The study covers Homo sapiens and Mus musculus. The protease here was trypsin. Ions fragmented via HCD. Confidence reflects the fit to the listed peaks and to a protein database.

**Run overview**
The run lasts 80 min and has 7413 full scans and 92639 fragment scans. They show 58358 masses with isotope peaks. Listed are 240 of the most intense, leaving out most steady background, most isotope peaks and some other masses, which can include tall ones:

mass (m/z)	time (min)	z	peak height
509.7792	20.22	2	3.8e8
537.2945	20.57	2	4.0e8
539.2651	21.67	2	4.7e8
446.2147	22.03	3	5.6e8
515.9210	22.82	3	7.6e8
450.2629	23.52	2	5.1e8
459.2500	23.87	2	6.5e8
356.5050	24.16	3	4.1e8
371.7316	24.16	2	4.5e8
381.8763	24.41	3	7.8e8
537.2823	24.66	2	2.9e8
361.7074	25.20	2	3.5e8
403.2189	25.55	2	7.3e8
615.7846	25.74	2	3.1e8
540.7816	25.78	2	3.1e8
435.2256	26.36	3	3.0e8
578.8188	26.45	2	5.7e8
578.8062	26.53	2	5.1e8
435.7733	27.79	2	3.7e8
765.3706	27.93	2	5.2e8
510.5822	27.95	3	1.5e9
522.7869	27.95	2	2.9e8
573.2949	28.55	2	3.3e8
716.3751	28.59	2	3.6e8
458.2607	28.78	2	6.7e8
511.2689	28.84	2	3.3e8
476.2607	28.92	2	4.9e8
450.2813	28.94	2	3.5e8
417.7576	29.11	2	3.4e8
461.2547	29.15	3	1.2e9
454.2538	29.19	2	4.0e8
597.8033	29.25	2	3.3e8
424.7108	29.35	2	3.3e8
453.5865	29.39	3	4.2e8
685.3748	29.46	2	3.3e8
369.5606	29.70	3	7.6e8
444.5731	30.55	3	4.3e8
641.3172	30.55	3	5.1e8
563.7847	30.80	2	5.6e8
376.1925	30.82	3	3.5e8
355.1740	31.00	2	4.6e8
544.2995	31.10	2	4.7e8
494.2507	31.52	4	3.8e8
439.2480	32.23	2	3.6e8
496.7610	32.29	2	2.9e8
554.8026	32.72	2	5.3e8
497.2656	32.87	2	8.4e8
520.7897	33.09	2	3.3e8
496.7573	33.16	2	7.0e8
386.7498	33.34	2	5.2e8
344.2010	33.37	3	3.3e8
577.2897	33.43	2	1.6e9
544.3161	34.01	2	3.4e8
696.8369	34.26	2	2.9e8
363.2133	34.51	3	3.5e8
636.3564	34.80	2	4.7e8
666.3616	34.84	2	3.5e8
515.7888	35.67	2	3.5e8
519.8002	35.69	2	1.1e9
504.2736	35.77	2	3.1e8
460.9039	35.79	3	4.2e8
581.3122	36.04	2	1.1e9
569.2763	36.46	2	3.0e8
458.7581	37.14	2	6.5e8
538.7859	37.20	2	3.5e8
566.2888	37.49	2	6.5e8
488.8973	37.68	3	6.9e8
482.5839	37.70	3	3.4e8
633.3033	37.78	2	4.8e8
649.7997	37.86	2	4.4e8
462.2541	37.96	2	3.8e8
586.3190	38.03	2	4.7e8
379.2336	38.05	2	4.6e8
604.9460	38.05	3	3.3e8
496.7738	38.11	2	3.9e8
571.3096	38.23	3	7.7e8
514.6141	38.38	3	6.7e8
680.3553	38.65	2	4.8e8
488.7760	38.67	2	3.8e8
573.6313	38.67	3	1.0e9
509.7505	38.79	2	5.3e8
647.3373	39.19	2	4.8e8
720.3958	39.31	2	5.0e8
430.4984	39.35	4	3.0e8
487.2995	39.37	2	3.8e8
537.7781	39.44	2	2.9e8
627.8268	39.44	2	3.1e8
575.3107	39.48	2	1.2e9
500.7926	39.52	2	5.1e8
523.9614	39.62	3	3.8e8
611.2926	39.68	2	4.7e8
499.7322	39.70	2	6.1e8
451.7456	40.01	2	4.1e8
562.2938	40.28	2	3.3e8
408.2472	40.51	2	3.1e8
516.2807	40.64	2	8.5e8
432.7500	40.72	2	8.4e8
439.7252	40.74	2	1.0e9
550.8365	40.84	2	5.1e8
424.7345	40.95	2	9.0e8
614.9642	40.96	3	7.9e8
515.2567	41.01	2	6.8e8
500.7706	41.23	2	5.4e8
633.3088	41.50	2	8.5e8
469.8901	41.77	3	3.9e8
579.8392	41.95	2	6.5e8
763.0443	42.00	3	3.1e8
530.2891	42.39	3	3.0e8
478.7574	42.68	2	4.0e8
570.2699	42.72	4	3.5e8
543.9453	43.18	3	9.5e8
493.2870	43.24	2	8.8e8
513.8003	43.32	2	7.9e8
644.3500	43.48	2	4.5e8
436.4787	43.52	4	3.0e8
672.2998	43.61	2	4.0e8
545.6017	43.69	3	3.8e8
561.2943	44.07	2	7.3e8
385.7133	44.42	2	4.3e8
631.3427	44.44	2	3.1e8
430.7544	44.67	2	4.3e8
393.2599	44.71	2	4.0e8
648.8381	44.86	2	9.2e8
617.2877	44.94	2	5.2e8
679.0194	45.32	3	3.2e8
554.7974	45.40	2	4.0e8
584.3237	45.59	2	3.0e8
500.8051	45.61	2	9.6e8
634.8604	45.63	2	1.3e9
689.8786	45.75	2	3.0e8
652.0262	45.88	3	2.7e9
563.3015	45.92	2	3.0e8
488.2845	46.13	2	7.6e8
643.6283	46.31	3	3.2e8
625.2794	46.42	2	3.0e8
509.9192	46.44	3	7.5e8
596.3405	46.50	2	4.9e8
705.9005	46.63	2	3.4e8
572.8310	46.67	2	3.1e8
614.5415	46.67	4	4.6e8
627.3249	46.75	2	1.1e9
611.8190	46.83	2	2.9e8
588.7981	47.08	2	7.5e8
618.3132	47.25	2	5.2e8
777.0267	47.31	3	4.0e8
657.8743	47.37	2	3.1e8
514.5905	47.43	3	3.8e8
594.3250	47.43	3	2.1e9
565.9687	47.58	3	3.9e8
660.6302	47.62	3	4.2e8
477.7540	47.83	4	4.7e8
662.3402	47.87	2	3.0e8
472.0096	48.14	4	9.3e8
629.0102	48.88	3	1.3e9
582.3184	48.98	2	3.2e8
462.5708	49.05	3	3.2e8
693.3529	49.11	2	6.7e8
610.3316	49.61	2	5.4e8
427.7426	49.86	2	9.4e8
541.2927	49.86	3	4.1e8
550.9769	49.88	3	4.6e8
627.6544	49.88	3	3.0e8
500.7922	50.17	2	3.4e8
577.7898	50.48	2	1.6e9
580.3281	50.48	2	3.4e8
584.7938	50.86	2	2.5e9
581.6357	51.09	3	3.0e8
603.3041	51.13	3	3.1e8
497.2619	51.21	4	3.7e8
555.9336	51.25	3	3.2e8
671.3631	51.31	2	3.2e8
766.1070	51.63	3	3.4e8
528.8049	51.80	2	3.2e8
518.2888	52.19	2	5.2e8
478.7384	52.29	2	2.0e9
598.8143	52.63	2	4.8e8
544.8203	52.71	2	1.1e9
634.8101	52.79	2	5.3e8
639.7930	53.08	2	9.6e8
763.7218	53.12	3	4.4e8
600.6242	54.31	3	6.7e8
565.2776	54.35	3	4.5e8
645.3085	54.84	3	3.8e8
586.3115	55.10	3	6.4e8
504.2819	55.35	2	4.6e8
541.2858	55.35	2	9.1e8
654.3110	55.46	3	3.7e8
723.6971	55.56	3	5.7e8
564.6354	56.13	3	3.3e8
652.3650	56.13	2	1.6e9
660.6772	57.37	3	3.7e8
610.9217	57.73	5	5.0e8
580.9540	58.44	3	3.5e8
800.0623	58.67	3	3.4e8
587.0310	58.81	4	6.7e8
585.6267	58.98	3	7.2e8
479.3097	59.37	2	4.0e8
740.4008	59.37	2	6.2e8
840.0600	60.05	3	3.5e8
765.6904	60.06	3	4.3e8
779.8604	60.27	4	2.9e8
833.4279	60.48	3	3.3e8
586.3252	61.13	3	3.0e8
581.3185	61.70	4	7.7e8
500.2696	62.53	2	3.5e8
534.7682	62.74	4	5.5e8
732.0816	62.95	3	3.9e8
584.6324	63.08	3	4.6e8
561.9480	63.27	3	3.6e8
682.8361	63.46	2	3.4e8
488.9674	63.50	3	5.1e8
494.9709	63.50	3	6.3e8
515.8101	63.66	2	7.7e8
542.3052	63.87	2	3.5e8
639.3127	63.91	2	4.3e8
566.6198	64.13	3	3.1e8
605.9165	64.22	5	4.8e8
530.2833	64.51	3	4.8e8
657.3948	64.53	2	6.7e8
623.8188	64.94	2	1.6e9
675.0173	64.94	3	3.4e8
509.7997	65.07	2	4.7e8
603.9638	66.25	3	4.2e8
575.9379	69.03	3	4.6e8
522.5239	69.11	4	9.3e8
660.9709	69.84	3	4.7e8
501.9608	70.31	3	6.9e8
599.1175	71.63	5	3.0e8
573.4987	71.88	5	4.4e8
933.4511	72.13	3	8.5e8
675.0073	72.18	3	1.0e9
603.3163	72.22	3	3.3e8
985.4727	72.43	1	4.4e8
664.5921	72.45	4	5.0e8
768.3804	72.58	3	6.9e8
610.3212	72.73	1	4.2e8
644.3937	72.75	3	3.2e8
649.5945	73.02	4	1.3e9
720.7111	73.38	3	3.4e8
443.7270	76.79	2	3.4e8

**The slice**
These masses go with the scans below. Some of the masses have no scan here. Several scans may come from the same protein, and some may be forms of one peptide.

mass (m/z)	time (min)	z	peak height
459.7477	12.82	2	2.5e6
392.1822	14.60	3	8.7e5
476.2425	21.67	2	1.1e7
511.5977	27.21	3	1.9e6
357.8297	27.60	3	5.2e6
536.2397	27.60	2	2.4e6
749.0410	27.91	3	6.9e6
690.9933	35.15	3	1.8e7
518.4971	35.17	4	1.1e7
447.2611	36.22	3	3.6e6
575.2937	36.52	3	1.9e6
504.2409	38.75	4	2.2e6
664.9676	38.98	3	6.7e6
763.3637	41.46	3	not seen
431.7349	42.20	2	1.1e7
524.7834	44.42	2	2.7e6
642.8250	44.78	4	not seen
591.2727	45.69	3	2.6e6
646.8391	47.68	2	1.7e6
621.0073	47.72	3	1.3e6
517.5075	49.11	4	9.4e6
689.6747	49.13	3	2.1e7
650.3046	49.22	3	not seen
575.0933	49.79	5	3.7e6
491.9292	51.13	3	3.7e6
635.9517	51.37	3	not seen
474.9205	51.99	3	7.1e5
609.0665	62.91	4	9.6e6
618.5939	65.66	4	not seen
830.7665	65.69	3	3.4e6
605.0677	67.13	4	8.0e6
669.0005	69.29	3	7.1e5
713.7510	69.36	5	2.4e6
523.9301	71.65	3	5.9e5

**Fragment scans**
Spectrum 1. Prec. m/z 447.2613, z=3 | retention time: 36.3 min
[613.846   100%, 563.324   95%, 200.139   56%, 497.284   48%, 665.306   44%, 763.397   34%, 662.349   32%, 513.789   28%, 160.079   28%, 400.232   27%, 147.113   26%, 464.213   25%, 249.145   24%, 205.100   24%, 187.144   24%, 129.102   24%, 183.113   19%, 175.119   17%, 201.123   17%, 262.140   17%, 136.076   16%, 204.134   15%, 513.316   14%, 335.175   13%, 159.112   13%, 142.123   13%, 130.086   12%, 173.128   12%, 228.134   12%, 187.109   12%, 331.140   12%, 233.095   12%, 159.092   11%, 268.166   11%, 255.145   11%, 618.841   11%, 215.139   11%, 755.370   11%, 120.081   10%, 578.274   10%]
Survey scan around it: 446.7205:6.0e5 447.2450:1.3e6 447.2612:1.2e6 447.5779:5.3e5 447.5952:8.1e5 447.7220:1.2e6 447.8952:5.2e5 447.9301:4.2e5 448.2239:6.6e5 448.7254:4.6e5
Assignments:
m/z 613.85: y10++
m/z 563.32: y9++
m/z 513.79: y8++
m/z 187.14: a2+
m/z 175.12: y1+
m/z 513.32: y4+
m/z 255.15: y2-NH3+
m/z 215.14: b2+
ID: LTVLREDQIPR (very strong, 99%)
Protein: Receptor-type tyrosine-protein phosphatase delta (Ptprd, Q64487)

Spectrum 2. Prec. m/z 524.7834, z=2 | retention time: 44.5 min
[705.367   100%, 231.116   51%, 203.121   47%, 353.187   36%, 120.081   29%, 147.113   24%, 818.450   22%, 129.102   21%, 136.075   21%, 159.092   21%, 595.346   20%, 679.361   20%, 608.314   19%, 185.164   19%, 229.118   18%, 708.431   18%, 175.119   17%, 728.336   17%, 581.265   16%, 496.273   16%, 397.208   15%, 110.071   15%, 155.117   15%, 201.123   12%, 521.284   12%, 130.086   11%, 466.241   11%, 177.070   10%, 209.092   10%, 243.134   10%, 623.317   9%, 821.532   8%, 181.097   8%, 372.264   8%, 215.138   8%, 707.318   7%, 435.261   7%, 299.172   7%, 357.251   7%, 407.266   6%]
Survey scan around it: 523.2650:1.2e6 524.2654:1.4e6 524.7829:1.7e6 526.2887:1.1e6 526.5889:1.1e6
Assignments:
m/z 705.37: y7+
m/z 231.12: b2+
m/z 203.12: a2+
m/z 353.19: y7++
m/z 120.08: immonium F
m/z 818.45: y8+
m/z 608.31: y6+
m/z 175.12: y1+
m/z 521.28: y5+
m/z 466.24: y9-H2O++
ID: VMLPSGAAFR (very strong, 99%)
Protein: CXXC-type zinc finger protein 5 (Cxxc5, Q91WA4)

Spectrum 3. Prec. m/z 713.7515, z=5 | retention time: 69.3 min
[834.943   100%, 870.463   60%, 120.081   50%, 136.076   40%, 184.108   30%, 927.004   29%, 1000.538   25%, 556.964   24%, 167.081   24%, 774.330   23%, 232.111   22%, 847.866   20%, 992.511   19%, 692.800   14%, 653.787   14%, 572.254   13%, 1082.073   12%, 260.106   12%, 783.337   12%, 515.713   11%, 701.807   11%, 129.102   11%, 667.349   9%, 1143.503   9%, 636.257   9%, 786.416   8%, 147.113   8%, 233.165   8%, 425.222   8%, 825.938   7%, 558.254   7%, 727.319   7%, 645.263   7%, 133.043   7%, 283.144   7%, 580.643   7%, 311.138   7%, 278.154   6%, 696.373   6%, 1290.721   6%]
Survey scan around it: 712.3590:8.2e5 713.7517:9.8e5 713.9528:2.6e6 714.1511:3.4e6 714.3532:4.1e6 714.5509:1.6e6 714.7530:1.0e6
Assignments:
m/z 834.94: y15++
m/z 870.46: y16++
m/z 120.08: immonium F
m/z 136.08: immonium Y
m/z 927.00: y17++
m/z 1000.54: y18++
m/z 556.96: y15+++
m/z 774.33: b12-H2O++
m/z 232.11: a2+
m/z 847.87: b13-H2O++
m/z 992.51: y8+
m/z 692.80: b11-H2O++
m/z 1082.07: y19++
m/z 260.11: b2+
m/z 783.34: b12++
m/z 701.81: b11++
m/z 129.10: y1-H2O+
m/z 667.35: y5+
m/z 636.26: b10-H2O++
m/z 786.42: y14++
m/z 147.11: y1+
m/z 425.22: y3+
m/z 825.94: y15-H2O++
m/z 645.26: b10++
m/z 133.04: immonium C(cam)
m/z 283.14: internal YF-CO
m/z 580.64: y16+++
m/z 311.14: internal YF
m/z 278.15: y2+
m/z 1290.72: y11+
ID: QMPDNRVQC[Carbamidomethyl]C[Carbamidomethyl]LYFIAPSGHGLKPLDIEFMK (strong, 90%)
Protein: Septin-7 (Septin7, O55131)

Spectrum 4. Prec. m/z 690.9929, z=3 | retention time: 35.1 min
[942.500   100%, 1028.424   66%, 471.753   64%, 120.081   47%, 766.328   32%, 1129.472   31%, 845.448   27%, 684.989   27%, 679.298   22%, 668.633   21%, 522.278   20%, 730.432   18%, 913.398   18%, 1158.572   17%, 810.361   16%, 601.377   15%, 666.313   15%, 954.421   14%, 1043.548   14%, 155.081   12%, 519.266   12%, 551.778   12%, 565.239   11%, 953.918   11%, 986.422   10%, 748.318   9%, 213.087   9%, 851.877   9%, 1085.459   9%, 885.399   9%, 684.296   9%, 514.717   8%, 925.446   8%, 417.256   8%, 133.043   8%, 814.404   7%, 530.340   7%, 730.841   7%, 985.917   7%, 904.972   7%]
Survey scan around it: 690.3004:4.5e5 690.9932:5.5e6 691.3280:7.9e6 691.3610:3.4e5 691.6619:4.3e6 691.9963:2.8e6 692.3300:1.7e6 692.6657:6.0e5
Assignments:
m/z 942.50: y8+
m/z 1028.42: b9+
m/z 471.75: y8++
m/z 120.08: immonium F
m/z 766.33: b7+
m/z 1129.47: b10+
m/z 845.45: y7+
m/z 684.99: precursor-H2O+++
m/z 679.30: b6+
m/z 522.28: y9++
m/z 913.40: b8+
m/z 1158.57: y10+
m/z 601.38: y5+
m/z 954.42: b17-NH3++
m/z 1043.55: y9+
m/z 519.27: b5+
m/z 565.24: b10++
m/z 748.32: b7-H2O+
m/z 213.09: internal PD
m/z 885.40: a8+
m/z 514.72: b9++
m/z 417.26: y3+
m/z 133.04: immonium C(cam)
m/z 530.34: y4+
ID: GRGTFC[Carbamidomethyl]SFDTPDEAIRNK (very strong, 99%)
Protein: 4-aminobutyrate aminotransferase, mitochondrial (Abat, P61922)

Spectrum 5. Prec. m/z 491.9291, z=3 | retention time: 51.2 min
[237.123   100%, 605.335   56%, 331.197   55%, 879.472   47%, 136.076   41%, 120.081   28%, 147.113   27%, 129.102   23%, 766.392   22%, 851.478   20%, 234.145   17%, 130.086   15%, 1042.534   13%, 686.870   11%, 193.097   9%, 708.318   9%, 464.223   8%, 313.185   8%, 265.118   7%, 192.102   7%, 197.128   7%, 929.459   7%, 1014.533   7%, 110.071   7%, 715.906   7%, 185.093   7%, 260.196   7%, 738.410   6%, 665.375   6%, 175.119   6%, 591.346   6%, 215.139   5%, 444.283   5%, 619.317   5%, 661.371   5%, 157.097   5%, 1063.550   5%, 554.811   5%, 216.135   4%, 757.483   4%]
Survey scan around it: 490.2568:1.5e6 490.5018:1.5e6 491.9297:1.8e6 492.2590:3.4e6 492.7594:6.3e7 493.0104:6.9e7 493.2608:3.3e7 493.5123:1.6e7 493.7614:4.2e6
Assignments:
m/z 237.12: a2+
m/z 605.34: y10++
m/z 331.20: y3+
m/z 136.08: immonium Y
m/z 120.08: immonium F
m/z 147.11: y1+
m/z 129.10: y1-H2O+
m/z 234.15: y2+
m/z 130.09: y1-NH3+
m/z 686.87: y11++
m/z 313.19: y3-H2O+
m/z 265.12: b2+
m/z 185.09: internal PS
m/z 591.35: y5+
m/z 444.28: y4+
m/z 157.10: y3-H2O++
m/z 554.81: y9++
m/z 216.14: y2-H2O+
ID: TYTDRVFFLPSK (very strong, 99%)
Protein: Plexin-B2 (Plxnb2, B2RXS4)

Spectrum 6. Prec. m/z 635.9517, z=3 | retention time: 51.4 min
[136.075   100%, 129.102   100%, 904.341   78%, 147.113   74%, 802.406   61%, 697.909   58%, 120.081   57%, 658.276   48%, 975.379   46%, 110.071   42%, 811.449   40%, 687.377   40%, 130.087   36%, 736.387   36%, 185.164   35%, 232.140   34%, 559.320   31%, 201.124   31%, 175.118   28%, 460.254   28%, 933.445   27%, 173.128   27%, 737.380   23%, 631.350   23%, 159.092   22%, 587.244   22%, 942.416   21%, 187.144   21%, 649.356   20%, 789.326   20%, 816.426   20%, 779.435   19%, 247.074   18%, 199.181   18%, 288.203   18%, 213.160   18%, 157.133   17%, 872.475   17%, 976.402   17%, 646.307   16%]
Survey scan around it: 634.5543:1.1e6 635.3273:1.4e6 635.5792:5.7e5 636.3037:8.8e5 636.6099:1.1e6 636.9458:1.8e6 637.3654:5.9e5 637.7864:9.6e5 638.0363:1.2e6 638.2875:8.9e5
Assignments: none
ID: unidentified

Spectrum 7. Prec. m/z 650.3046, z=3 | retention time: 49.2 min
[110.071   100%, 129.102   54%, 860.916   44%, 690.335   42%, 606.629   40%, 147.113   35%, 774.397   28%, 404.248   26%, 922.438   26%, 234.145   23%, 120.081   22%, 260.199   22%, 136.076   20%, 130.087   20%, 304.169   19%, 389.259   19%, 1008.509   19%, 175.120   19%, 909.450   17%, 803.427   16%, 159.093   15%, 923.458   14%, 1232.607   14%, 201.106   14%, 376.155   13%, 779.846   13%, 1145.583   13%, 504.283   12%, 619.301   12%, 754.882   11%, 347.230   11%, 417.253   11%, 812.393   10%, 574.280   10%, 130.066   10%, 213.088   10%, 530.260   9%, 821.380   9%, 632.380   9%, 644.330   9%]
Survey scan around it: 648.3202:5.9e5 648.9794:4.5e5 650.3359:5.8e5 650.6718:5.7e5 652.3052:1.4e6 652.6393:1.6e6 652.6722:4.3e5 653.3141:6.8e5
Assignments:
m/z 110.07: immonium H
m/z 129.10: y1-H2O+
m/z 860.92: y14++
m/z 147.11: y1+
m/z 120.08: immonium F
m/z 260.20: y2+
m/z 136.08: immonium Y
m/z 130.09: y1-NH3+
m/z 1008.51: y8+
m/z 909.45: y15++
m/z 1232.61: y10+
m/z 201.11: a2+
m/z 376.16: internal PDY
m/z 1145.58: y9+
m/z 754.88: y12++
m/z 812.39: y13++
m/z 574.28: y14+++
m/z 213.09: internal PD
ID: MPPDYISHFQEQTDLK (strong, 90%)
Protein: Type II inositol 3,4-bisphosphate 4-phosphatase (Inpp4b, Q6P1Y8)

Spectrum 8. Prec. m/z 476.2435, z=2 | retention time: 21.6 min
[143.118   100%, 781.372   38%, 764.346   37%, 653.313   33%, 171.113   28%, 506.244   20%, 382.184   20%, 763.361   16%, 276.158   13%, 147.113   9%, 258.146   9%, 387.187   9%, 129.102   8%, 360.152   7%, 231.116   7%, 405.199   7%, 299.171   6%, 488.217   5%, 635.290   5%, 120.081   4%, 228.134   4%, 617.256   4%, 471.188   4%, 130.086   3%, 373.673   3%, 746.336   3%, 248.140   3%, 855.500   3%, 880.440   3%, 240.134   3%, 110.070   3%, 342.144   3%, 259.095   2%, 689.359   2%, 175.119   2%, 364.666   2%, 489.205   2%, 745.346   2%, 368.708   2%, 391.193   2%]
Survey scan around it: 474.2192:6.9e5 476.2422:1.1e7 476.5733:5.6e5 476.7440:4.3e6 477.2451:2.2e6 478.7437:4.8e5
Assignments:
m/z 143.12: a2+
m/z 781.37: y6+
m/z 764.35: y6-NH3+
m/z 653.31: y5+
m/z 171.11: b2+
m/z 506.24: y4+
m/z 382.18: y6-H2O++
m/z 763.36: y6-H2O+
m/z 276.16: y2+
m/z 147.11: y1+
m/z 258.15: y2-H2O+
m/z 387.19: y3-H2O+
m/z 129.10: y1-H2O+
m/z 405.20: y3+
m/z 299.17: b3+
m/z 120.08: immonium F
m/z 228.13: internal VQ
m/z 130.09: y1-NH3+
m/z 880.44: y7+
m/z 259.10: internal EE
m/z 391.19: y6++
ID: AVQFTEEK (very strong, 99%)
Protein: Endophilin-B2 (Sh3glb2, Q8R3V5) (or a close relative)

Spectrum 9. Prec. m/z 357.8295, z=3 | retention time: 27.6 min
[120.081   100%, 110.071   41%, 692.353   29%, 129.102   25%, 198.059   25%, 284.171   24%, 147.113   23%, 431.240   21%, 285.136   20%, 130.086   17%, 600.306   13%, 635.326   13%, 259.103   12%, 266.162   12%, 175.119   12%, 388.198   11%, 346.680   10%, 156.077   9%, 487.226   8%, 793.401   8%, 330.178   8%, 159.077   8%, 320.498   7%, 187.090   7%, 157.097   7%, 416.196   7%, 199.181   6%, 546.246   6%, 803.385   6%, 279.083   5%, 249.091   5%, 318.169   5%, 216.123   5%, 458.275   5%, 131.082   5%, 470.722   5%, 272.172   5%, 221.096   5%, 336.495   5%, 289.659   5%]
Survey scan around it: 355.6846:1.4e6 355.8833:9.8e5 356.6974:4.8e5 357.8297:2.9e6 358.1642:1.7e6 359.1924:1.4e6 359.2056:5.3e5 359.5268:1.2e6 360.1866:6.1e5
Assignments:
m/z 120.08: immonium F
m/z 110.07: immonium H
m/z 692.35: y6+
m/z 129.10: y1-H2O+
m/z 284.17: y2+
m/z 147.11: y1+
m/z 431.24: y3+
m/z 285.14: internal FH
m/z 130.09: y1-NH3+
m/z 635.33: y5+
m/z 266.16: y2-H2O+
m/z 388.20: y7-H2O++
m/z 346.68: y6++
m/z 793.40: y7+
m/z 159.08: internal TG
m/z 279.08: b2+
m/z 249.09: internal M[Oxidation]T
m/z 318.17: y5++
m/z 216.12: y3++
m/z 131.08: internal TG-CO
m/z 470.72: y8++
m/z 221.10: internal M[Oxidation]T-CO
m/z 336.50: precursor-CH4SO+++
m/z 289.66: y4++
ID: MM[Oxidation]TGGFFHK (strong, 90%); else M[Oxidation]MTGGFFHK (very weak, 10%)
Positional isomers that this scan does not fully resolve.
Protein: 4-aminobutyrate aminotransferase, mitochondrial (Abat, P61922)

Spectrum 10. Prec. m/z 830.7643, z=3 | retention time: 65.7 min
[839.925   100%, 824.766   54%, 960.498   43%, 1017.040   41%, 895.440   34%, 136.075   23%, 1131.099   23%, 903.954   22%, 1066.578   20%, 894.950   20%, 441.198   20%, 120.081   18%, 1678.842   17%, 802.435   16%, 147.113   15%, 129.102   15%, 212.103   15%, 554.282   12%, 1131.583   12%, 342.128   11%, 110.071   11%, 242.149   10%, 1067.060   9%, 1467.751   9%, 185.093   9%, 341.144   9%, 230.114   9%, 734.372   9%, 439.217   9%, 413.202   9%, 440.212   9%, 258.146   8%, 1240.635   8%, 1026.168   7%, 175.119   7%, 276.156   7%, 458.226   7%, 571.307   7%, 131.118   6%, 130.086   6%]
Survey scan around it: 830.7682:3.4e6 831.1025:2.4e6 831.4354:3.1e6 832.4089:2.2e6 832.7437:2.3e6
Assignments:
m/z 839.93: y14++
m/z 824.77: precursor-H2O+++
m/z 960.50: y16++
m/z 1017.04: y17++
m/z 895.44: y15-NH3++
m/z 136.08: immonium Y
m/z 1131.10: y19++
m/z 903.95: y15++
m/z 1066.58: y18++
m/z 894.95: y15-H2O++
m/z 441.20: b4-NH3+
m/z 120.08: immonium F
m/z 1678.84: y14+
m/z 147.11: y1+
m/z 129.10: y1-H2O+
m/z 212.10: b2-H2O+
m/z 554.28: b5-NH3+
m/z 342.13: b3-NH3+
m/z 242.15: internal LQ
m/z 1467.75: y12+
m/z 185.09: internal PS
m/z 341.14: b3-H2O+
m/z 230.11: b2+
m/z 734.37: y12++
m/z 439.22: y3+
m/z 440.21: b4-H2O+
m/z 258.15: y2-H2O+
m/z 276.16: y2+
m/z 458.23: b4+
m/z 571.31: b5+
m/z 130.09: y1-NH3+
ID: QTEVLLQPNPSARVEEFLYEK (very strong, 99%)
Protein: Endophilin-B2 (Sh3glb2, Q8R3V5)

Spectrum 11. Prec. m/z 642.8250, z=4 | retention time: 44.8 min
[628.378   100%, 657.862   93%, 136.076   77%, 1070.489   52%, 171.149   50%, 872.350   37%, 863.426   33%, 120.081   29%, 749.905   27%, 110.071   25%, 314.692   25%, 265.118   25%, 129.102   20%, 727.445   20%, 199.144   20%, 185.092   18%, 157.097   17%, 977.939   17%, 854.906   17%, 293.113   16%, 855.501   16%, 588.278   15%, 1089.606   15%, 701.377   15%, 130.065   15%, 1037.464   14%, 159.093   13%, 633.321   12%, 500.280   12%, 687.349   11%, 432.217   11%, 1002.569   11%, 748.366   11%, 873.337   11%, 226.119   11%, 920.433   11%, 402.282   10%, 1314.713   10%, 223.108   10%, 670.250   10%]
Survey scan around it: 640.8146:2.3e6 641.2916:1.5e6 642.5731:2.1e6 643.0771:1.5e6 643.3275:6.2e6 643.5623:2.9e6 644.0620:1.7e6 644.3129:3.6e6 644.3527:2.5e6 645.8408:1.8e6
Assignments:
m/z 628.38: y5+
m/z 657.86: y12++
m/z 1070.49: b10+
m/z 171.15: a2+
m/z 120.08: immonium F
m/z 749.91: y14++
m/z 110.07: immonium H
m/z 314.69: y5++
m/z 129.10: y1-H2O+
m/z 727.45: y6+
m/z 199.14: b2+
m/z 185.09: internal PS
m/z 157.10: internal PS-CO
m/z 855.50: y7+
m/z 588.28: internal PGASFQ
m/z 1089.61: y9+
m/z 701.38: y13++
m/z 159.09: immonium W
m/z 1002.57: y8+
m/z 226.12: internal PGA
m/z 402.28: y3+
m/z 1314.71: y12+
ID: VVTTHSSGWDPSPGASFQVPEVRK (strong, 90%)
Protein: MAP6 domain-containing protein 1 (Map6d1, Q14BB9)

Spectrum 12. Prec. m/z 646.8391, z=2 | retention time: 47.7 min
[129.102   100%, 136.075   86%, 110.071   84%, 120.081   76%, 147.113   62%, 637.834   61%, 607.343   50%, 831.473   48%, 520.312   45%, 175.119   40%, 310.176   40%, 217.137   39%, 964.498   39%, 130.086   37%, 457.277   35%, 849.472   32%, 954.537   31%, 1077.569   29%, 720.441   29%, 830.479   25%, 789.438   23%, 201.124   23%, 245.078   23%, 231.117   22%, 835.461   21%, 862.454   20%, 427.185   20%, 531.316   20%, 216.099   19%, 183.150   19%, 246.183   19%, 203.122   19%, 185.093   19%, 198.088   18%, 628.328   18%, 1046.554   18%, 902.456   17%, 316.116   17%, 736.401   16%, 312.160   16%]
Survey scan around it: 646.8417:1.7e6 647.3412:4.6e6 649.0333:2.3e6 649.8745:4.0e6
Assignments:
m/z 129.10: y1-H2O+
m/z 136.08: immonium Y
m/z 147.11: y1+
m/z 637.83: precursor-H2O++
m/z 607.34: y5+
m/z 520.31: y4+
m/z 310.18: y2+
m/z 964.50: y8+
m/z 130.09: y1-NH3+
m/z 849.47: y7+
m/z 201.12: internal SL
m/z 245.08: internal DE
m/z 427.19: b4-NH3+
m/z 216.10: b2+
m/z 185.09: internal SP
m/z 198.09: b2-H2O+
m/z 312.16: b3-NH3+
ID: QSLDELSPIYK (very strong, 99%)
Protein: GTP-binding protein Di-Ras1 (Diras1, Q91Z61)

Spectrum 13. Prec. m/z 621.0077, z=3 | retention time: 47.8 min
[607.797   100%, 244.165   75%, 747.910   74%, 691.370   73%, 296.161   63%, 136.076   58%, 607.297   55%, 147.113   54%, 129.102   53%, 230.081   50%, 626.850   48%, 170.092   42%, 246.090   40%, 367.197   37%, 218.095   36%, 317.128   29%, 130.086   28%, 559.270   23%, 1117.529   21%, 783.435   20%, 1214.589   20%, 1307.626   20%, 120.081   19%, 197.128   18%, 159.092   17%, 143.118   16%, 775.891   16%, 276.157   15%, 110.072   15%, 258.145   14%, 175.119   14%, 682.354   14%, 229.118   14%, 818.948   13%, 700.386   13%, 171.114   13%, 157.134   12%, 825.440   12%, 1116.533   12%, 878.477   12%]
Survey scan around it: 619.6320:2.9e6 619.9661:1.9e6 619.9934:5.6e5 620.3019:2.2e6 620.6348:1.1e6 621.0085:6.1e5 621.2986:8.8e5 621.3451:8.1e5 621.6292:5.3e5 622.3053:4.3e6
Assignments:
m/z 747.91: y13++
m/z 691.37: y12++
m/z 296.16: b3+
m/z 147.11: y1+
m/z 129.10: y1-H2O+
m/z 626.85: y11++
m/z 367.20: b4+
m/z 130.09: y1-NH3+
m/z 783.44: y14++
m/z 197.13: a2+
m/z 276.16: y2+
m/z 258.15: y2-H2O+
m/z 818.95: y15++
m/z 700.39: y6+
ID: [Glu->pyro-Glu]-EIAALEGERPLPVEVEK (moderate, 75%); else another sequence or form (very weak, 25%)
Protein: Hepatoma-derived growth factor (Hdgf, P51859), if the peptide is right

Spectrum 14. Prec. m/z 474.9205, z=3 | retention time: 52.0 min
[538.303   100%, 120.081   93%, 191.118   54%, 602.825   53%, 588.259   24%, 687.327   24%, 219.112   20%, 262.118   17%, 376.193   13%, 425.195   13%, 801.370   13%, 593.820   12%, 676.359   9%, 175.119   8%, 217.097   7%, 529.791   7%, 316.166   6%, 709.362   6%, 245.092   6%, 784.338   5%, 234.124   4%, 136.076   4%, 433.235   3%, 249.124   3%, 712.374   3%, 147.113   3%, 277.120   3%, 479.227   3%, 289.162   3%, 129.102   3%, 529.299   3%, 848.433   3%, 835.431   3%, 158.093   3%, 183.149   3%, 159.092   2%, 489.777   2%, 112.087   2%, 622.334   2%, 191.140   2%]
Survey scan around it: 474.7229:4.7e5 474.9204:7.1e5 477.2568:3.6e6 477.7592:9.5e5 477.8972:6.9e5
Assignments:
m/z 538.30: y10++
m/z 120.08: immonium F
m/z 191.12: a2+
m/z 602.83: y11++
m/z 219.11: b2+
m/z 376.19: y4+
m/z 593.82: y11-H2O++
m/z 676.36: y12++
m/z 175.12: y1+
m/z 529.79: y10-NH3++
m/z 709.36: y7+
m/z 433.24: y8++
m/z 249.12: internal FE-CO
m/z 277.12: internal FE
m/z 289.16: y3+
m/z 529.30: y10-H2O++
m/z 848.43: y8-NH3+
m/z 158.09: y1-NH3+
m/z 489.78: y9++
m/z 112.09: immonium R-NH3
m/z 622.33: y6+
ID: AFEPLRSFVSGGR (very strong, 99%)
Protein: Plexin-B2 (Plxnb2, B2RXS4)

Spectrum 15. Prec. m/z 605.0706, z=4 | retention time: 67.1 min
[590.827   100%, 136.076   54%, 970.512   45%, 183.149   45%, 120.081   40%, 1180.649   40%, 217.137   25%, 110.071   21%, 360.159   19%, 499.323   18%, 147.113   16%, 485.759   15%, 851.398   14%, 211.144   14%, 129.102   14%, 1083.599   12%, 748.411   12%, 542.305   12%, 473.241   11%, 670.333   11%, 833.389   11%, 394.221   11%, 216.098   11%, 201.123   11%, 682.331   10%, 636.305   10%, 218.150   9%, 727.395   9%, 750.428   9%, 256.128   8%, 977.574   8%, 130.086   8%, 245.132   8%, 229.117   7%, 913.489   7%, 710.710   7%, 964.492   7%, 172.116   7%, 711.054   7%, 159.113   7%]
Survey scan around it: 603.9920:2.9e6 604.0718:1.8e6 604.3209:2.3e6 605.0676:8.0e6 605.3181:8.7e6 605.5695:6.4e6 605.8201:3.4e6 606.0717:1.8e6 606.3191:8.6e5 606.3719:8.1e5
Assignments:
m/z 590.83: y11++
m/z 136.08: immonium Y
m/z 970.51: y9+
m/z 183.15: internal PI-CO
m/z 1180.65: y11+
m/z 217.14: a2+
m/z 110.07: immonium H
m/z 360.16: b3+
m/z 499.32: y5+
m/z 147.11: y1+
m/z 485.76: y9++
m/z 851.40: b7+
m/z 211.14: internal PI
m/z 129.10: y1-H2O+
m/z 1083.60: y10+
m/z 542.31: y10++
m/z 473.24: b4+
m/z 833.39: b7-H2O+
m/z 394.22: y11+++
m/z 216.10: internal SQ
m/z 201.12: y2-NH3+
m/z 682.33: internal PIGYNH
m/z 636.31: b5+
m/z 218.15: y2+
m/z 727.40: y14++
m/z 750.43: y7+
m/z 130.09: y1-NH3+
m/z 245.13: b2+
m/z 229.12: internal LD
m/z 913.49: y8+
ID: MLDLYSQISSVPIGYNHPALAK (very strong, 99%)
Protein: 4-aminobutyrate aminotransferase, mitochondrial (Abat, P61922)

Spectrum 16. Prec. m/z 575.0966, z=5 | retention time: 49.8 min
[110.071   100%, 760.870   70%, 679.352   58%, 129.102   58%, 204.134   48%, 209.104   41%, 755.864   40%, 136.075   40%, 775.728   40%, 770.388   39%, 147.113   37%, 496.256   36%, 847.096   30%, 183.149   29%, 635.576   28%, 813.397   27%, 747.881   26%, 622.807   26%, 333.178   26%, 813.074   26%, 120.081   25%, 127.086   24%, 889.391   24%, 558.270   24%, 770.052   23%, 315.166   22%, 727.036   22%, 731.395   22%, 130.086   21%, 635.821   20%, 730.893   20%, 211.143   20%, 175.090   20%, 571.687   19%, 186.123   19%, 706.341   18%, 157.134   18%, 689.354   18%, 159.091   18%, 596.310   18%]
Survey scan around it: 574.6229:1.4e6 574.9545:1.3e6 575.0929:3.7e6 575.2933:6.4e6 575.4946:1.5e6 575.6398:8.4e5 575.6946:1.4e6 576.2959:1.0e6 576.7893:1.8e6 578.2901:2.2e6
Assignments:
m/z 110.07: immonium H
m/z 679.35: y12++
m/z 129.10: y1-H2O+
m/z 204.13: y2+
m/z 209.10: b2+
m/z 775.73: b19+++
m/z 770.39: y19+++ 13C
m/z 147.11: y1+
m/z 847.10: b21+++
m/z 747.88: y13++
m/z 622.81: y11++
m/z 333.18: y3+
m/z 770.05: y19+++
m/z 315.17: y3-H2O+
m/z 727.04: y18+++
m/z 130.09: y1-NH3+
m/z 571.69: precursor-NH3^5
m/z 186.12: y2-H2O+
m/z 689.35: b11++
m/z 159.09: immonium W
m/z 596.31: b10++
ID: HALLEEENRVWHLVRPTDEVDEGK (strong, 90%)
Protein: Plexin-B2 (Plxnb2, B2RXS4)

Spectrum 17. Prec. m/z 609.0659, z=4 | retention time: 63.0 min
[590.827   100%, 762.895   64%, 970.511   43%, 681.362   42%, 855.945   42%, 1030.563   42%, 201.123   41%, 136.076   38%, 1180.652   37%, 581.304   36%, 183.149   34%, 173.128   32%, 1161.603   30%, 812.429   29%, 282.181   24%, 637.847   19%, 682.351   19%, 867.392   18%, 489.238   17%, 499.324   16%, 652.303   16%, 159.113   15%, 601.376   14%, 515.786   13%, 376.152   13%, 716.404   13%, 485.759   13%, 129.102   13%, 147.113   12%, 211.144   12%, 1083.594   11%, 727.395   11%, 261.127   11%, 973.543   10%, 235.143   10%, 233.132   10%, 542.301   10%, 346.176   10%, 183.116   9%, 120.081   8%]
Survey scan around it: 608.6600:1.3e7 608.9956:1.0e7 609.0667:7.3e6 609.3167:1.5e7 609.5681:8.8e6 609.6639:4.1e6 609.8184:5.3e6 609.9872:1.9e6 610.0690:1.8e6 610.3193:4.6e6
Compared with scan 15, the neutral mass is about 15.98 Da heavier. The peaks in common include scan 15's y5+, y9+, y9++, y10+, y10++, y11+, y11++ and y14++. Moved by the same mass: scan 15's b7+ to 867.39.
Assignments:
m/z 590.83: y11++
m/z 970.51: y9+
m/z 201.12: y2-NH3+
m/z 136.08: immonium Y
m/z 1180.65: y11+
m/z 183.15: internal PI-CO
m/z 282.18: internal PAL
m/z 867.39: b7+
m/z 489.24: b4+
m/z 499.32: y5+
m/z 652.30: b5+
m/z 376.15: b3+
m/z 485.76: y9++
m/z 129.10: y1-H2O+
m/z 147.11: y1+
m/z 211.14: internal PI
m/z 1083.59: y10+
m/z 727.40: y14++
m/z 261.13: b2+
m/z 233.13: a2+
m/z 542.30: y10++
ID: M[Oxidation]LDLYSQISSVPIGYNHPALAK (very strong, 99%)
Protein: 4-aminobutyrate aminotransferase, mitochondrial (Abat, P61922)
Probably mixed in: ISVYSIMGGSIDGLRQK [z=3] - y5+ 601.38, y6+ 716.40, y9+ 973.54, y10+ 1030.56, y11+ 1161.60

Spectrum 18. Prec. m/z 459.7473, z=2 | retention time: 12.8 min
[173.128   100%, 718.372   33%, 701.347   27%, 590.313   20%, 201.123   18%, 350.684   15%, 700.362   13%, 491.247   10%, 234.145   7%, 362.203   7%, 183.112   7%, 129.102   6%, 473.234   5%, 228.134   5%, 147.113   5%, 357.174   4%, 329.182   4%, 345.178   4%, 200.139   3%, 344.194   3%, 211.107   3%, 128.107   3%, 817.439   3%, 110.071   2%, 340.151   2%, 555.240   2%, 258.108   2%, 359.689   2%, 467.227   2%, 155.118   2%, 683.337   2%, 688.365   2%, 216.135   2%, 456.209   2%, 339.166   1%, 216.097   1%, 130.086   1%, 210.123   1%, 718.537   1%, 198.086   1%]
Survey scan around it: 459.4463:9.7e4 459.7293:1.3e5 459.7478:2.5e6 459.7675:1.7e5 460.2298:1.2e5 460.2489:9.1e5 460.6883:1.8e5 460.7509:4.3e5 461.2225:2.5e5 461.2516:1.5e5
Assignments:
m/z 173.13: a2+
m/z 718.37: y6+
m/z 701.35: y6-NH3+
m/z 590.31: y5+
m/z 201.12: b2+
m/z 350.68: y6-H2O++
m/z 700.36: y6-H2O+
m/z 491.25: y4+
m/z 234.15: y2+
m/z 362.20: y3+
m/z 183.11: b2-H2O+
m/z 129.10: y1-H2O+
m/z 473.23: y4-H2O+
m/z 228.13: internal VQ
m/z 147.11: y1+
m/z 357.17: internal QVE
m/z 329.18: b3+
m/z 345.18: y3-NH3+
m/z 200.14: internal VQ-CO
m/z 344.19: y3-H2O+
m/z 817.44: y7+
m/z 258.11: internal EQ
m/z 359.69: y6++
m/z 216.14: y2-H2O+
m/z 339.17: internal QVE-H2O
m/z 216.10: internal QS
m/z 130.09: y1-NH3+
m/z 198.09: internal QS-H2O
ID: TVQVEQSK (very strong, 99%)
Protein: Septin-7 (Septin7, O55131)

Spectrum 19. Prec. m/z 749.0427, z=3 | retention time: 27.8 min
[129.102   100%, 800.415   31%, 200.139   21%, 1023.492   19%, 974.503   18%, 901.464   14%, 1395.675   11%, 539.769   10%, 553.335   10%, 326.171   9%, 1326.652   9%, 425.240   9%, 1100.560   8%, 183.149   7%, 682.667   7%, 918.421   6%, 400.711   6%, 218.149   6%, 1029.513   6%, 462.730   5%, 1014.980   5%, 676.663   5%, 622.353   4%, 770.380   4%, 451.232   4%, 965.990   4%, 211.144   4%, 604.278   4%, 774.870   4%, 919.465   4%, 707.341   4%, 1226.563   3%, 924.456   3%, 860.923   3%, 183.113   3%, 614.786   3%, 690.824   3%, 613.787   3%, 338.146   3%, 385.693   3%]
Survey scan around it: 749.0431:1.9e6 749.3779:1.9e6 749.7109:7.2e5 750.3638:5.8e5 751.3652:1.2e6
Assignments: none
ID: not identified

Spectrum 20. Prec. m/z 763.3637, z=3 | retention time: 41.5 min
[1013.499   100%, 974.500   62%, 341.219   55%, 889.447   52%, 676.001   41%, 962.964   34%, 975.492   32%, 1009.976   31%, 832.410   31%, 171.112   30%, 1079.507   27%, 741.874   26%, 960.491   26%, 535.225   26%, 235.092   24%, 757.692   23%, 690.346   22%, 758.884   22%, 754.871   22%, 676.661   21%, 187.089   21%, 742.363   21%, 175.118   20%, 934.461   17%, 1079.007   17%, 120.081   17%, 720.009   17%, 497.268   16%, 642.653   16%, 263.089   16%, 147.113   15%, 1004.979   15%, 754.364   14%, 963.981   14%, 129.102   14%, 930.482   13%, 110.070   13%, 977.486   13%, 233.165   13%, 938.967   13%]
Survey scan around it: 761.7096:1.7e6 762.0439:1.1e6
Assignments:
m/z 1013.50: y17++
m/z 676.00: y17+++
m/z 962.96: y16++
m/z 975.49: y8-H2O+
m/z 832.41: y13++
m/z 1079.51: y18++ 13C
m/z 235.09: a2+
m/z 757.69: precursor-NH3+++
m/z 690.35: y6+
m/z 758.88: y12++
m/z 175.12: y1+
m/z 934.46: y15++
m/z 1079.01: y18++
m/z 120.08: immonium F
m/z 497.27: y8++
m/z 263.09: b2+
m/z 1004.98: y17-NH3++
m/z 110.07: immonium H
ID: MMTGGFFHKEEFRPSAPYR (very strong, 99%)
Protein: 4-aminobutyrate aminotransferase, mitochondrial (Abat, P61922)

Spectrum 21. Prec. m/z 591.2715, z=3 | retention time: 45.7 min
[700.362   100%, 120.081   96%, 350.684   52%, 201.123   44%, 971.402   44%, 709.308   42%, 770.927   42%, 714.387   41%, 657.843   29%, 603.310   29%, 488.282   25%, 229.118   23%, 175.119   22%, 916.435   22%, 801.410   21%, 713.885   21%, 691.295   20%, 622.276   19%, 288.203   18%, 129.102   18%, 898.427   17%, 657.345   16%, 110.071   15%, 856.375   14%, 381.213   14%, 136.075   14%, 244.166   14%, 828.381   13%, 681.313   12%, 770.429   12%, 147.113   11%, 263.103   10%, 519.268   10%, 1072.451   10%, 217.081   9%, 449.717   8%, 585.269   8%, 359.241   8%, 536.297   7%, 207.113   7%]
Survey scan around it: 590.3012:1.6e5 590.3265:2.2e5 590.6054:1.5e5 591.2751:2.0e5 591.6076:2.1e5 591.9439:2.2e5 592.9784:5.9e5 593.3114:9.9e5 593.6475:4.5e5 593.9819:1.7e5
Assignments:
m/z 700.36: y6+
m/z 120.08: immonium F
m/z 350.68: y6++
m/z 971.40: b9+
m/z 709.31: b7+
m/z 603.31: y5+
m/z 488.28: y4+
m/z 175.12: y1+
m/z 916.44: y8+
m/z 801.41: y7+
m/z 691.30: b7-H2O+
m/z 622.28: b6+
m/z 288.20: y2+
m/z 898.43: y8-H2O+
m/z 856.38: b8+
m/z 828.38: a8+
m/z 681.31: a7+
m/z 263.10: internal FD
m/z 519.27: b5+
m/z 1072.45: b10+
m/z 217.08: internal DT
m/z 449.72: y8-H2O++
m/z 585.27: precursor-H2O+++
m/z 359.24: y3+
ID: GRGTFCSFDTPDEAIR (very strong, 99%)
Protein: 4-aminobutyrate aminotransferase, mitochondrial (Abat, P61922)

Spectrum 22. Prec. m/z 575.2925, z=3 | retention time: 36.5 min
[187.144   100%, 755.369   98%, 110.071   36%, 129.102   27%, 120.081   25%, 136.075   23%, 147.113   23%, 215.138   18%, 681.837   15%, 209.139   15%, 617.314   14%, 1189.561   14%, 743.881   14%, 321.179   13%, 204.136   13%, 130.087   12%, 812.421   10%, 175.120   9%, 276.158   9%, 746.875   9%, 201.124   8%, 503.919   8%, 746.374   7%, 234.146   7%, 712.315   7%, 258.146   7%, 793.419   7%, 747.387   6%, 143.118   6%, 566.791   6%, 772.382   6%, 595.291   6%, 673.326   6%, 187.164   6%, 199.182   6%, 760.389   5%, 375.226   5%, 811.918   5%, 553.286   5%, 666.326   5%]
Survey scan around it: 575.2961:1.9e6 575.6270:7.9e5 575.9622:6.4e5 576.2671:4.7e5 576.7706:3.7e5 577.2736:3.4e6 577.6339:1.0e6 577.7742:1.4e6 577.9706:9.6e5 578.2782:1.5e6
Assignments:
m/z 187.14: a2+
m/z 755.37: y12++
m/z 110.07: immonium H
m/z 129.10: y1-H2O+
m/z 120.08: immonium F
m/z 136.08: immonium Y
m/z 147.11: y1+
m/z 215.14: b2+
m/z 681.84: y11++
m/z 617.31: y10++
m/z 321.18: y3+
m/z 130.09: y1-NH3+
m/z 812.42: y13++ 13C
m/z 746.88: y12-H2O++ 13C
m/z 503.92: y12+++
m/z 746.37: y12-H2O++
m/z 234.15: y2+
m/z 673.33: y11-NH3++
m/z 811.92: y13++
ID: TIFEYHRVELDSSK (very strong, 99%)
Protein: Plexin domain-containing protein 1 (Plxdc1, Q91ZV7)

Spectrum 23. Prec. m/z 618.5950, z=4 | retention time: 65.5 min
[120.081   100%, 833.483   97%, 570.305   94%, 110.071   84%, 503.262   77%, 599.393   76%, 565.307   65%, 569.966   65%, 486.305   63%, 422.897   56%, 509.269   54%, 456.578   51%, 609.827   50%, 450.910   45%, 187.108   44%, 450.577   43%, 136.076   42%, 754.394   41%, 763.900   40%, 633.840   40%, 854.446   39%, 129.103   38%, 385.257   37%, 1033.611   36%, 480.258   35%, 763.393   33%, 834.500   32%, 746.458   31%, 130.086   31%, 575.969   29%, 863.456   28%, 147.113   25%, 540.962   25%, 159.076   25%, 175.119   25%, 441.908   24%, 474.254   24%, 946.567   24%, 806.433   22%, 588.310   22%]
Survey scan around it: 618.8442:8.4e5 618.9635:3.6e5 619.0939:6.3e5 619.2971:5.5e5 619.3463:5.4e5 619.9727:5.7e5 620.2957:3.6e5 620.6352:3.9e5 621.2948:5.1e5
Assignments:
m/z 120.08: immonium F
m/z 833.48: y7+
m/z 110.07: immonium H
m/z 599.39: y5+
m/z 565.31: b10++
m/z 486.31: y4+
m/z 422.90: b11+++
m/z 509.27: b14+++
m/z 456.58: b12+++
m/z 754.39: b14-H2O++
m/z 763.90: b14++ 13C
m/z 633.84: b11++
m/z 854.45: b16-H2O++
m/z 385.26: y3+
m/z 1033.61: y9+
m/z 480.26: b13+++
m/z 763.39: b14++
m/z 746.46: y6+
m/z 575.97: b16+++
m/z 863.46: b16++
m/z 159.08: internal AS
m/z 175.12: y1+
m/z 946.57: y8+
ID: RLGAAERDFIHTASLSFLTPLR (very strong, 99%)
Protein: Endophilin-B2 (Sh3glb2, Q8R3V5)

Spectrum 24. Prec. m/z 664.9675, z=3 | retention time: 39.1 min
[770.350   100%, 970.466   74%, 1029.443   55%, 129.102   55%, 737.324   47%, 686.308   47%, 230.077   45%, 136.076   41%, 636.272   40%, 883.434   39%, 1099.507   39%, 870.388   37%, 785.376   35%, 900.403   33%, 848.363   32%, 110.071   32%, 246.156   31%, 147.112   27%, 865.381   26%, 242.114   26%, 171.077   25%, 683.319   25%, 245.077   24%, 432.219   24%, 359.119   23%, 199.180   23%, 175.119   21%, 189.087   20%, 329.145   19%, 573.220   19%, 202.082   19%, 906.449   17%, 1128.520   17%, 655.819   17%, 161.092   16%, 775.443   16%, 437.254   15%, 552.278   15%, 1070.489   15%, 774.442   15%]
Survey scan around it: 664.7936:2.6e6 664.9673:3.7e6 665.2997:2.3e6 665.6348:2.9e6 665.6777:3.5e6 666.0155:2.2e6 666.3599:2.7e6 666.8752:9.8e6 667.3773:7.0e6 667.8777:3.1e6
Assignments:
m/z 1029.44: b9+
m/z 129.10: y1-H2O+
m/z 737.32: y8+
m/z 686.31: b6+
m/z 636.27: y7+
m/z 785.38: b7+
m/z 900.40: b8+
m/z 848.36: y9-NH3+
m/z 110.07: immonium H
m/z 147.11: y1+
m/z 865.38: y9+
m/z 573.22: b5+
m/z 1128.52: b10+
ID: HGC[Carbamidomethyl]AFLVDEVQTGGGC[Carbamidomethyl]TGK (very strong, 99%)
Protein: 4-aminobutyrate aminotransferase, mitochondrial (Abat, P61922)

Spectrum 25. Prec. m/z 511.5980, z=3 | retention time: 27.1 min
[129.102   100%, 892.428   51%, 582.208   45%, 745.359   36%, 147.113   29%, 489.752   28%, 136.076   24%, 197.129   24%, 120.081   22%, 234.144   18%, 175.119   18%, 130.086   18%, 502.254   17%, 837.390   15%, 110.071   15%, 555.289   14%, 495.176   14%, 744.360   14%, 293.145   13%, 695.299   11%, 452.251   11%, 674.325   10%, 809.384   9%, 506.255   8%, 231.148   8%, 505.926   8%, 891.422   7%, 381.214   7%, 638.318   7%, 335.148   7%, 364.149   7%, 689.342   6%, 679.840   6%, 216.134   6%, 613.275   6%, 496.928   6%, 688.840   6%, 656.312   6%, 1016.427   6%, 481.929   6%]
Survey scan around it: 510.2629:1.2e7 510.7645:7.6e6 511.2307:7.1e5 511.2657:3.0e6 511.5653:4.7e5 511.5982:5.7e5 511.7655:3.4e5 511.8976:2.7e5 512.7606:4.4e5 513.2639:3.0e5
Assignments:
m/z 489.75: y7++
m/z 120.08: immonium F
m/z 175.12: y1+
m/z 555.29: b5+
m/z 505.93: precursor-NH3+++
m/z 638.32: y10++
m/z 689.34: y11++ 13C
m/z 679.84: b11++
m/z 688.84: y11++
ID: RTPAEIREEFER (strong, 90%)
Protein: DnaJ homolog subfamily C member 11 (Dnajc11, Q5U458)

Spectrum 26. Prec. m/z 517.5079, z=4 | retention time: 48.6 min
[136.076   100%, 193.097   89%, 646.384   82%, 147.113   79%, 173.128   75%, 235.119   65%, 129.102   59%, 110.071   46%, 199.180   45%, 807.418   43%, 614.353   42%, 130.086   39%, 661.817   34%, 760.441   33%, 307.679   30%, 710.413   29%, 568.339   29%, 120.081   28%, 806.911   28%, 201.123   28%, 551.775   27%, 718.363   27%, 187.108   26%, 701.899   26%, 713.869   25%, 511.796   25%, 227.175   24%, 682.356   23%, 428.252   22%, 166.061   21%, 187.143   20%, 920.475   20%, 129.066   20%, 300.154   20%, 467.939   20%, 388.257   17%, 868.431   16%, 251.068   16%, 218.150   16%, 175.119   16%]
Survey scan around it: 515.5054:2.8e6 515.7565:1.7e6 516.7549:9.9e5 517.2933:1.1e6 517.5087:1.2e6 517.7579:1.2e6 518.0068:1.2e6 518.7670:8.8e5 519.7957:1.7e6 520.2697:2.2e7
Assignments:
m/z 136.08: immonium Y
m/z 193.10: a2+
m/z 147.11: y1+
m/z 129.10: y1-H2O+
m/z 110.07: immonium H
m/z 807.42: y14++ 13C
m/z 614.35: y6+
m/z 130.09: y1-NH3+
m/z 661.82: b11++
m/z 307.68: y6++
m/z 806.91: y14++
m/z 551.78: y10++
m/z 713.87: y13++
m/z 682.36: internal PARIDE
m/z 388.26: y4+
ID: GYPHWPARIDEMPEAAVK (strong, 90%)
Protein: Hepatoma-derived growth factor (Hdgf, P51859)

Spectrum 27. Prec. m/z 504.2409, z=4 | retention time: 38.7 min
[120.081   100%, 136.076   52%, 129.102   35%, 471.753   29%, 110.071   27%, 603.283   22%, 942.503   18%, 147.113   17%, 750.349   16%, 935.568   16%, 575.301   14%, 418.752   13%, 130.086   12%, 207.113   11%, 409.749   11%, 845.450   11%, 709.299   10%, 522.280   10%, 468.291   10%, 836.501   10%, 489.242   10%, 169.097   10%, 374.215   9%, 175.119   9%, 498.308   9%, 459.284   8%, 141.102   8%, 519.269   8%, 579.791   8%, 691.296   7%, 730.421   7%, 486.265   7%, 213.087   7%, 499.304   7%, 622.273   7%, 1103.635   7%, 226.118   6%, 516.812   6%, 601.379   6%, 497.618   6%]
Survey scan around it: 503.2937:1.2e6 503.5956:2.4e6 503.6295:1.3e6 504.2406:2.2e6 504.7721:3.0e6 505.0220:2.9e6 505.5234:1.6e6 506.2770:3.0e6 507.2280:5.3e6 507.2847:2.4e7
Against scan 4, the neutral mass is about 57.02 Da lighter. The peaks in common include scan 4's b5+, y5+, y7+, y8+, y8++ and y9++. Moved by the same mass: that scan's b6+ to 622.27, b7+ to 709.30.
Assignments:
m/z 120.08: immonium F
m/z 129.10: y1-H2O+
m/z 471.75: y8++
m/z 942.50: y8+
m/z 147.11: y1+
m/z 130.09: y1-NH3+
m/z 845.45: y7+
m/z 709.30: b7+
m/z 522.28: y9++
m/z 519.27: b5+
m/z 579.79: y10++
m/z 691.30: b7-H2O+
m/z 730.42: y6+
m/z 213.09: internal PD
m/z 622.27: b6+
m/z 601.38: y5+
ID: GRGTFCSFDTPDEAIRNK (very strong, 99%)
Protein: 4-aminobutyrate aminotransferase, mitochondrial (Abat, P61922)

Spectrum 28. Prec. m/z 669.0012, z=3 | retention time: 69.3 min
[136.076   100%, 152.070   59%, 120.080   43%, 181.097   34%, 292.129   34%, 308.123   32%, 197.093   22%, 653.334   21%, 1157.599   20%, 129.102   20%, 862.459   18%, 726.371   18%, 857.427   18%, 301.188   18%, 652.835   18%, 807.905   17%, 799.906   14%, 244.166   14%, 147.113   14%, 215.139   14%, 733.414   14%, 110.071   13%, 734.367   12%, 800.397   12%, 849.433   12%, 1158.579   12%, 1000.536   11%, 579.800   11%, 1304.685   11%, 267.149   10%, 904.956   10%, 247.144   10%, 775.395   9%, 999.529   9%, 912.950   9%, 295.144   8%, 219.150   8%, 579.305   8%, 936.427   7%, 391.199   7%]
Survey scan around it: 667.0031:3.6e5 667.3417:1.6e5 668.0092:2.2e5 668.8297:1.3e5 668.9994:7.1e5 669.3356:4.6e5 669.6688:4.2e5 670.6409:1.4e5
Assignments: none
ID: unassigned

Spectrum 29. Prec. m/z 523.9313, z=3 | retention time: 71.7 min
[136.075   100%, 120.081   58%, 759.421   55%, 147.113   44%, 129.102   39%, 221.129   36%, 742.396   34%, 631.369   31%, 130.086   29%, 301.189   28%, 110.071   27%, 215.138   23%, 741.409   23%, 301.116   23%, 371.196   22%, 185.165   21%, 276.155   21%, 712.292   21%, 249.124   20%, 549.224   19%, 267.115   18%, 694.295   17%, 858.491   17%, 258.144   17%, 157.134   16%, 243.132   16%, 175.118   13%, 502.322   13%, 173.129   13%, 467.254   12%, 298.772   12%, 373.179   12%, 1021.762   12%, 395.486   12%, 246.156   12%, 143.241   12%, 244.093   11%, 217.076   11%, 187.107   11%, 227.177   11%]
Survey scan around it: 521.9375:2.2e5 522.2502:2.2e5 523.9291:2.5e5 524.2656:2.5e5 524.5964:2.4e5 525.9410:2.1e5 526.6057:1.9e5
Assignments:
m/z 136.08: immonium Y
m/z 120.08: immonium F
m/z 759.42: y6+
m/z 147.11: y1+
m/z 129.10: y1-H2O+
m/z 221.13: a2+
m/z 742.40: y6-NH3+
m/z 631.37: y5+
m/z 130.09: y1-NH3+
m/z 215.14: internal EL-CO
m/z 741.41: y6-H2O+
m/z 301.12: internal GEN
m/z 276.16: y2+
m/z 712.29: b6+
m/z 249.12: b2+
m/z 549.22: b5+
m/z 858.49: y7+
m/z 258.14: y2-H2O+
m/z 243.13: internal EL
m/z 502.32: y4+
m/z 244.09: internal EN
m/z 227.18: internal LL
ID: TFGENYVQELLEK (very strong, 99%)
Protein: Pyridoxal phosphate homeostasis protein (Plpbp, Q9Z2Y8)

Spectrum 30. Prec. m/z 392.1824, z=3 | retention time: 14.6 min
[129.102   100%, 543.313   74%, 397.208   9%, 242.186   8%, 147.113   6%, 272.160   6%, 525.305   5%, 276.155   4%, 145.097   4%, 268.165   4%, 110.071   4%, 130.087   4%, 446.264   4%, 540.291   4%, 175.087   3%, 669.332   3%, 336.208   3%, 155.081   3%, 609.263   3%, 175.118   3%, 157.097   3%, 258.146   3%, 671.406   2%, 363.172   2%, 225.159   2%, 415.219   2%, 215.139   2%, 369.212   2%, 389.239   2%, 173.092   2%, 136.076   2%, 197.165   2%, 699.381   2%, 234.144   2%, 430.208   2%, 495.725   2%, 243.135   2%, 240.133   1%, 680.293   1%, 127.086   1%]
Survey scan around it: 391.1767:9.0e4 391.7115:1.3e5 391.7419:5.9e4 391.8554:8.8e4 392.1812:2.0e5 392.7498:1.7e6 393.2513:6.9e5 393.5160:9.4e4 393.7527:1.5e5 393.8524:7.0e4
Assignments:
m/z 129.10: y1-H2O+
m/z 147.11: y1+
m/z 110.07: immonium H
m/z 130.09: y1-NH3+
m/z 157.10: a2+
m/z 363.17: y9+++
m/z 699.38: y6+
m/z 234.14: y2+
m/z 430.21: y7++
m/z 495.73: y8++
ID: SPMC[Carbamidomethyl]HQLSSK (strong, 90%)
Protein: Diacylglycerol kinase zeta (Dgkz, Q80UP3)

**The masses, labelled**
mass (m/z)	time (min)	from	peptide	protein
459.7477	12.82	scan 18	TVQVEQSK	Septin7
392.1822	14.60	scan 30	SPMC[Carbamidomethyl]HQLSSK	Dgkz
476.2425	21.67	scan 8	AVQFTEEK	Sh3glb2 (or a close relative)
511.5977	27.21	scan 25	RTPAEIREEFER	Dnajc11
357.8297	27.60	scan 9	MM[Oxidation]TGGFFHK (site uncertain)	Abat
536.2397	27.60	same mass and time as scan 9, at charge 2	MM[Oxidation]TGGFFHK (site uncertain)	Abat
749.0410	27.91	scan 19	unknown	-
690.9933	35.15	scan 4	GRGTFC[Carbamidomethyl]SFDTPDEAIRNK	Abat
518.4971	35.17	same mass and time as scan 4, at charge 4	GRGTFC[Carbamidomethyl]SFDTPDEAIRNK	Abat
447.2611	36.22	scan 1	LTVLREDQIPR	Ptprd
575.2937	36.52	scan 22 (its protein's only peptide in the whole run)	TIFEYHRVELDSSK	Plxdc1 (rests on one peptide)
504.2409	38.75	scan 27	GRGTFCSFDTPDEAIRNK	Abat
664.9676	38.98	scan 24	HGC[Carbamidomethyl]AFLVDEVQTGGGC[Carbamidomethyl]TGK	Abat
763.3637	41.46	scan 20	MMTGGFFHKEEFRPSAPYR	Abat
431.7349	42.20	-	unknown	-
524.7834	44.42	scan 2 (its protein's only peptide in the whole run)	VMLPSGAAFR	Cxxc5 (rests on one peptide)
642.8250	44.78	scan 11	VVTTHSSGWDPSPGASFQVPEVRK	Map6d1
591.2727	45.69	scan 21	GRGTFCSFDTPDEAIR	Abat
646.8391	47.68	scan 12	QSLDELSPIYK	Diras1
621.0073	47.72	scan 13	[Glu->pyro-Glu]-EIAALEGERPLPVEVEK (uncertain)	Hdgf, if the peptide is right
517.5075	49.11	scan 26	GYPHWPARIDEMPEAAVK	Hdgf
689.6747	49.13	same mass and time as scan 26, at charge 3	GYPHWPARIDEMPEAAVK	Hdgf
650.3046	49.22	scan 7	MPPDYISHFQEQTDLK	Inpp4b
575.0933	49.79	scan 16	HALLEEENRVWHLVRPTDEVDEGK	Plxnb2
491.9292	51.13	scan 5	TYTDRVFFLPSK	Plxnb2
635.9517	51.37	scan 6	unknown	-
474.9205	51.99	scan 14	AFEPLRSFVSGGR	Plxnb2
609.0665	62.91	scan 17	M[Oxidation]LDLYSQISSVPIGYNHPALAK	Abat
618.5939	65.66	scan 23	RLGAAERDFIHTASLSFLTPLR	Sh3glb2
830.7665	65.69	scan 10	QTEVLLQPNPSARVEEFLYEK	Sh3glb2
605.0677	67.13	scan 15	MLDLYSQISSVPIGYNHPALAK	Abat
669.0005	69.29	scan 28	unknown	-
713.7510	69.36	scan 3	QMPDNRVQC[Carbamidomethyl]C[Carbamidomethyl]LYFIAPSGHGLKPLDIEFMK	Septin7
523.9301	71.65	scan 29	TFGENYVQELLEK	Plpbp

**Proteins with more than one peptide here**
- Scans 3 and 18: 2 peptides of Septin-7 (Septin7, O55131). These scans cover residues 89-96 and 151-180 of its 436 residues.
- Scans 4, 9, 15, 17, 20, 21, 24 and 27: 6 peptides of 4-aminobutyrate aminotransferase, mitochondrial (Abat, P61922). These scans cover residues 93-114, 319-337, 359-377 and 435-452 of its 500 residues.
- Scans 5, 14 and 16: 3 peptides of Plexin-B2 (Plxnb2, B2RXS4). These scans cover residues 990-1002, 1283-1294 and 1583-1606 of its 1842 residues.
- Scans 8, 10 and 23: 3 peptides of Endophilin-B2 (Sh3glb2, Q8R3V5). These scans cover residues 19-26, 59-79 and 124-145 of its 400 residues. 1 of the peptides could also come from a close relative.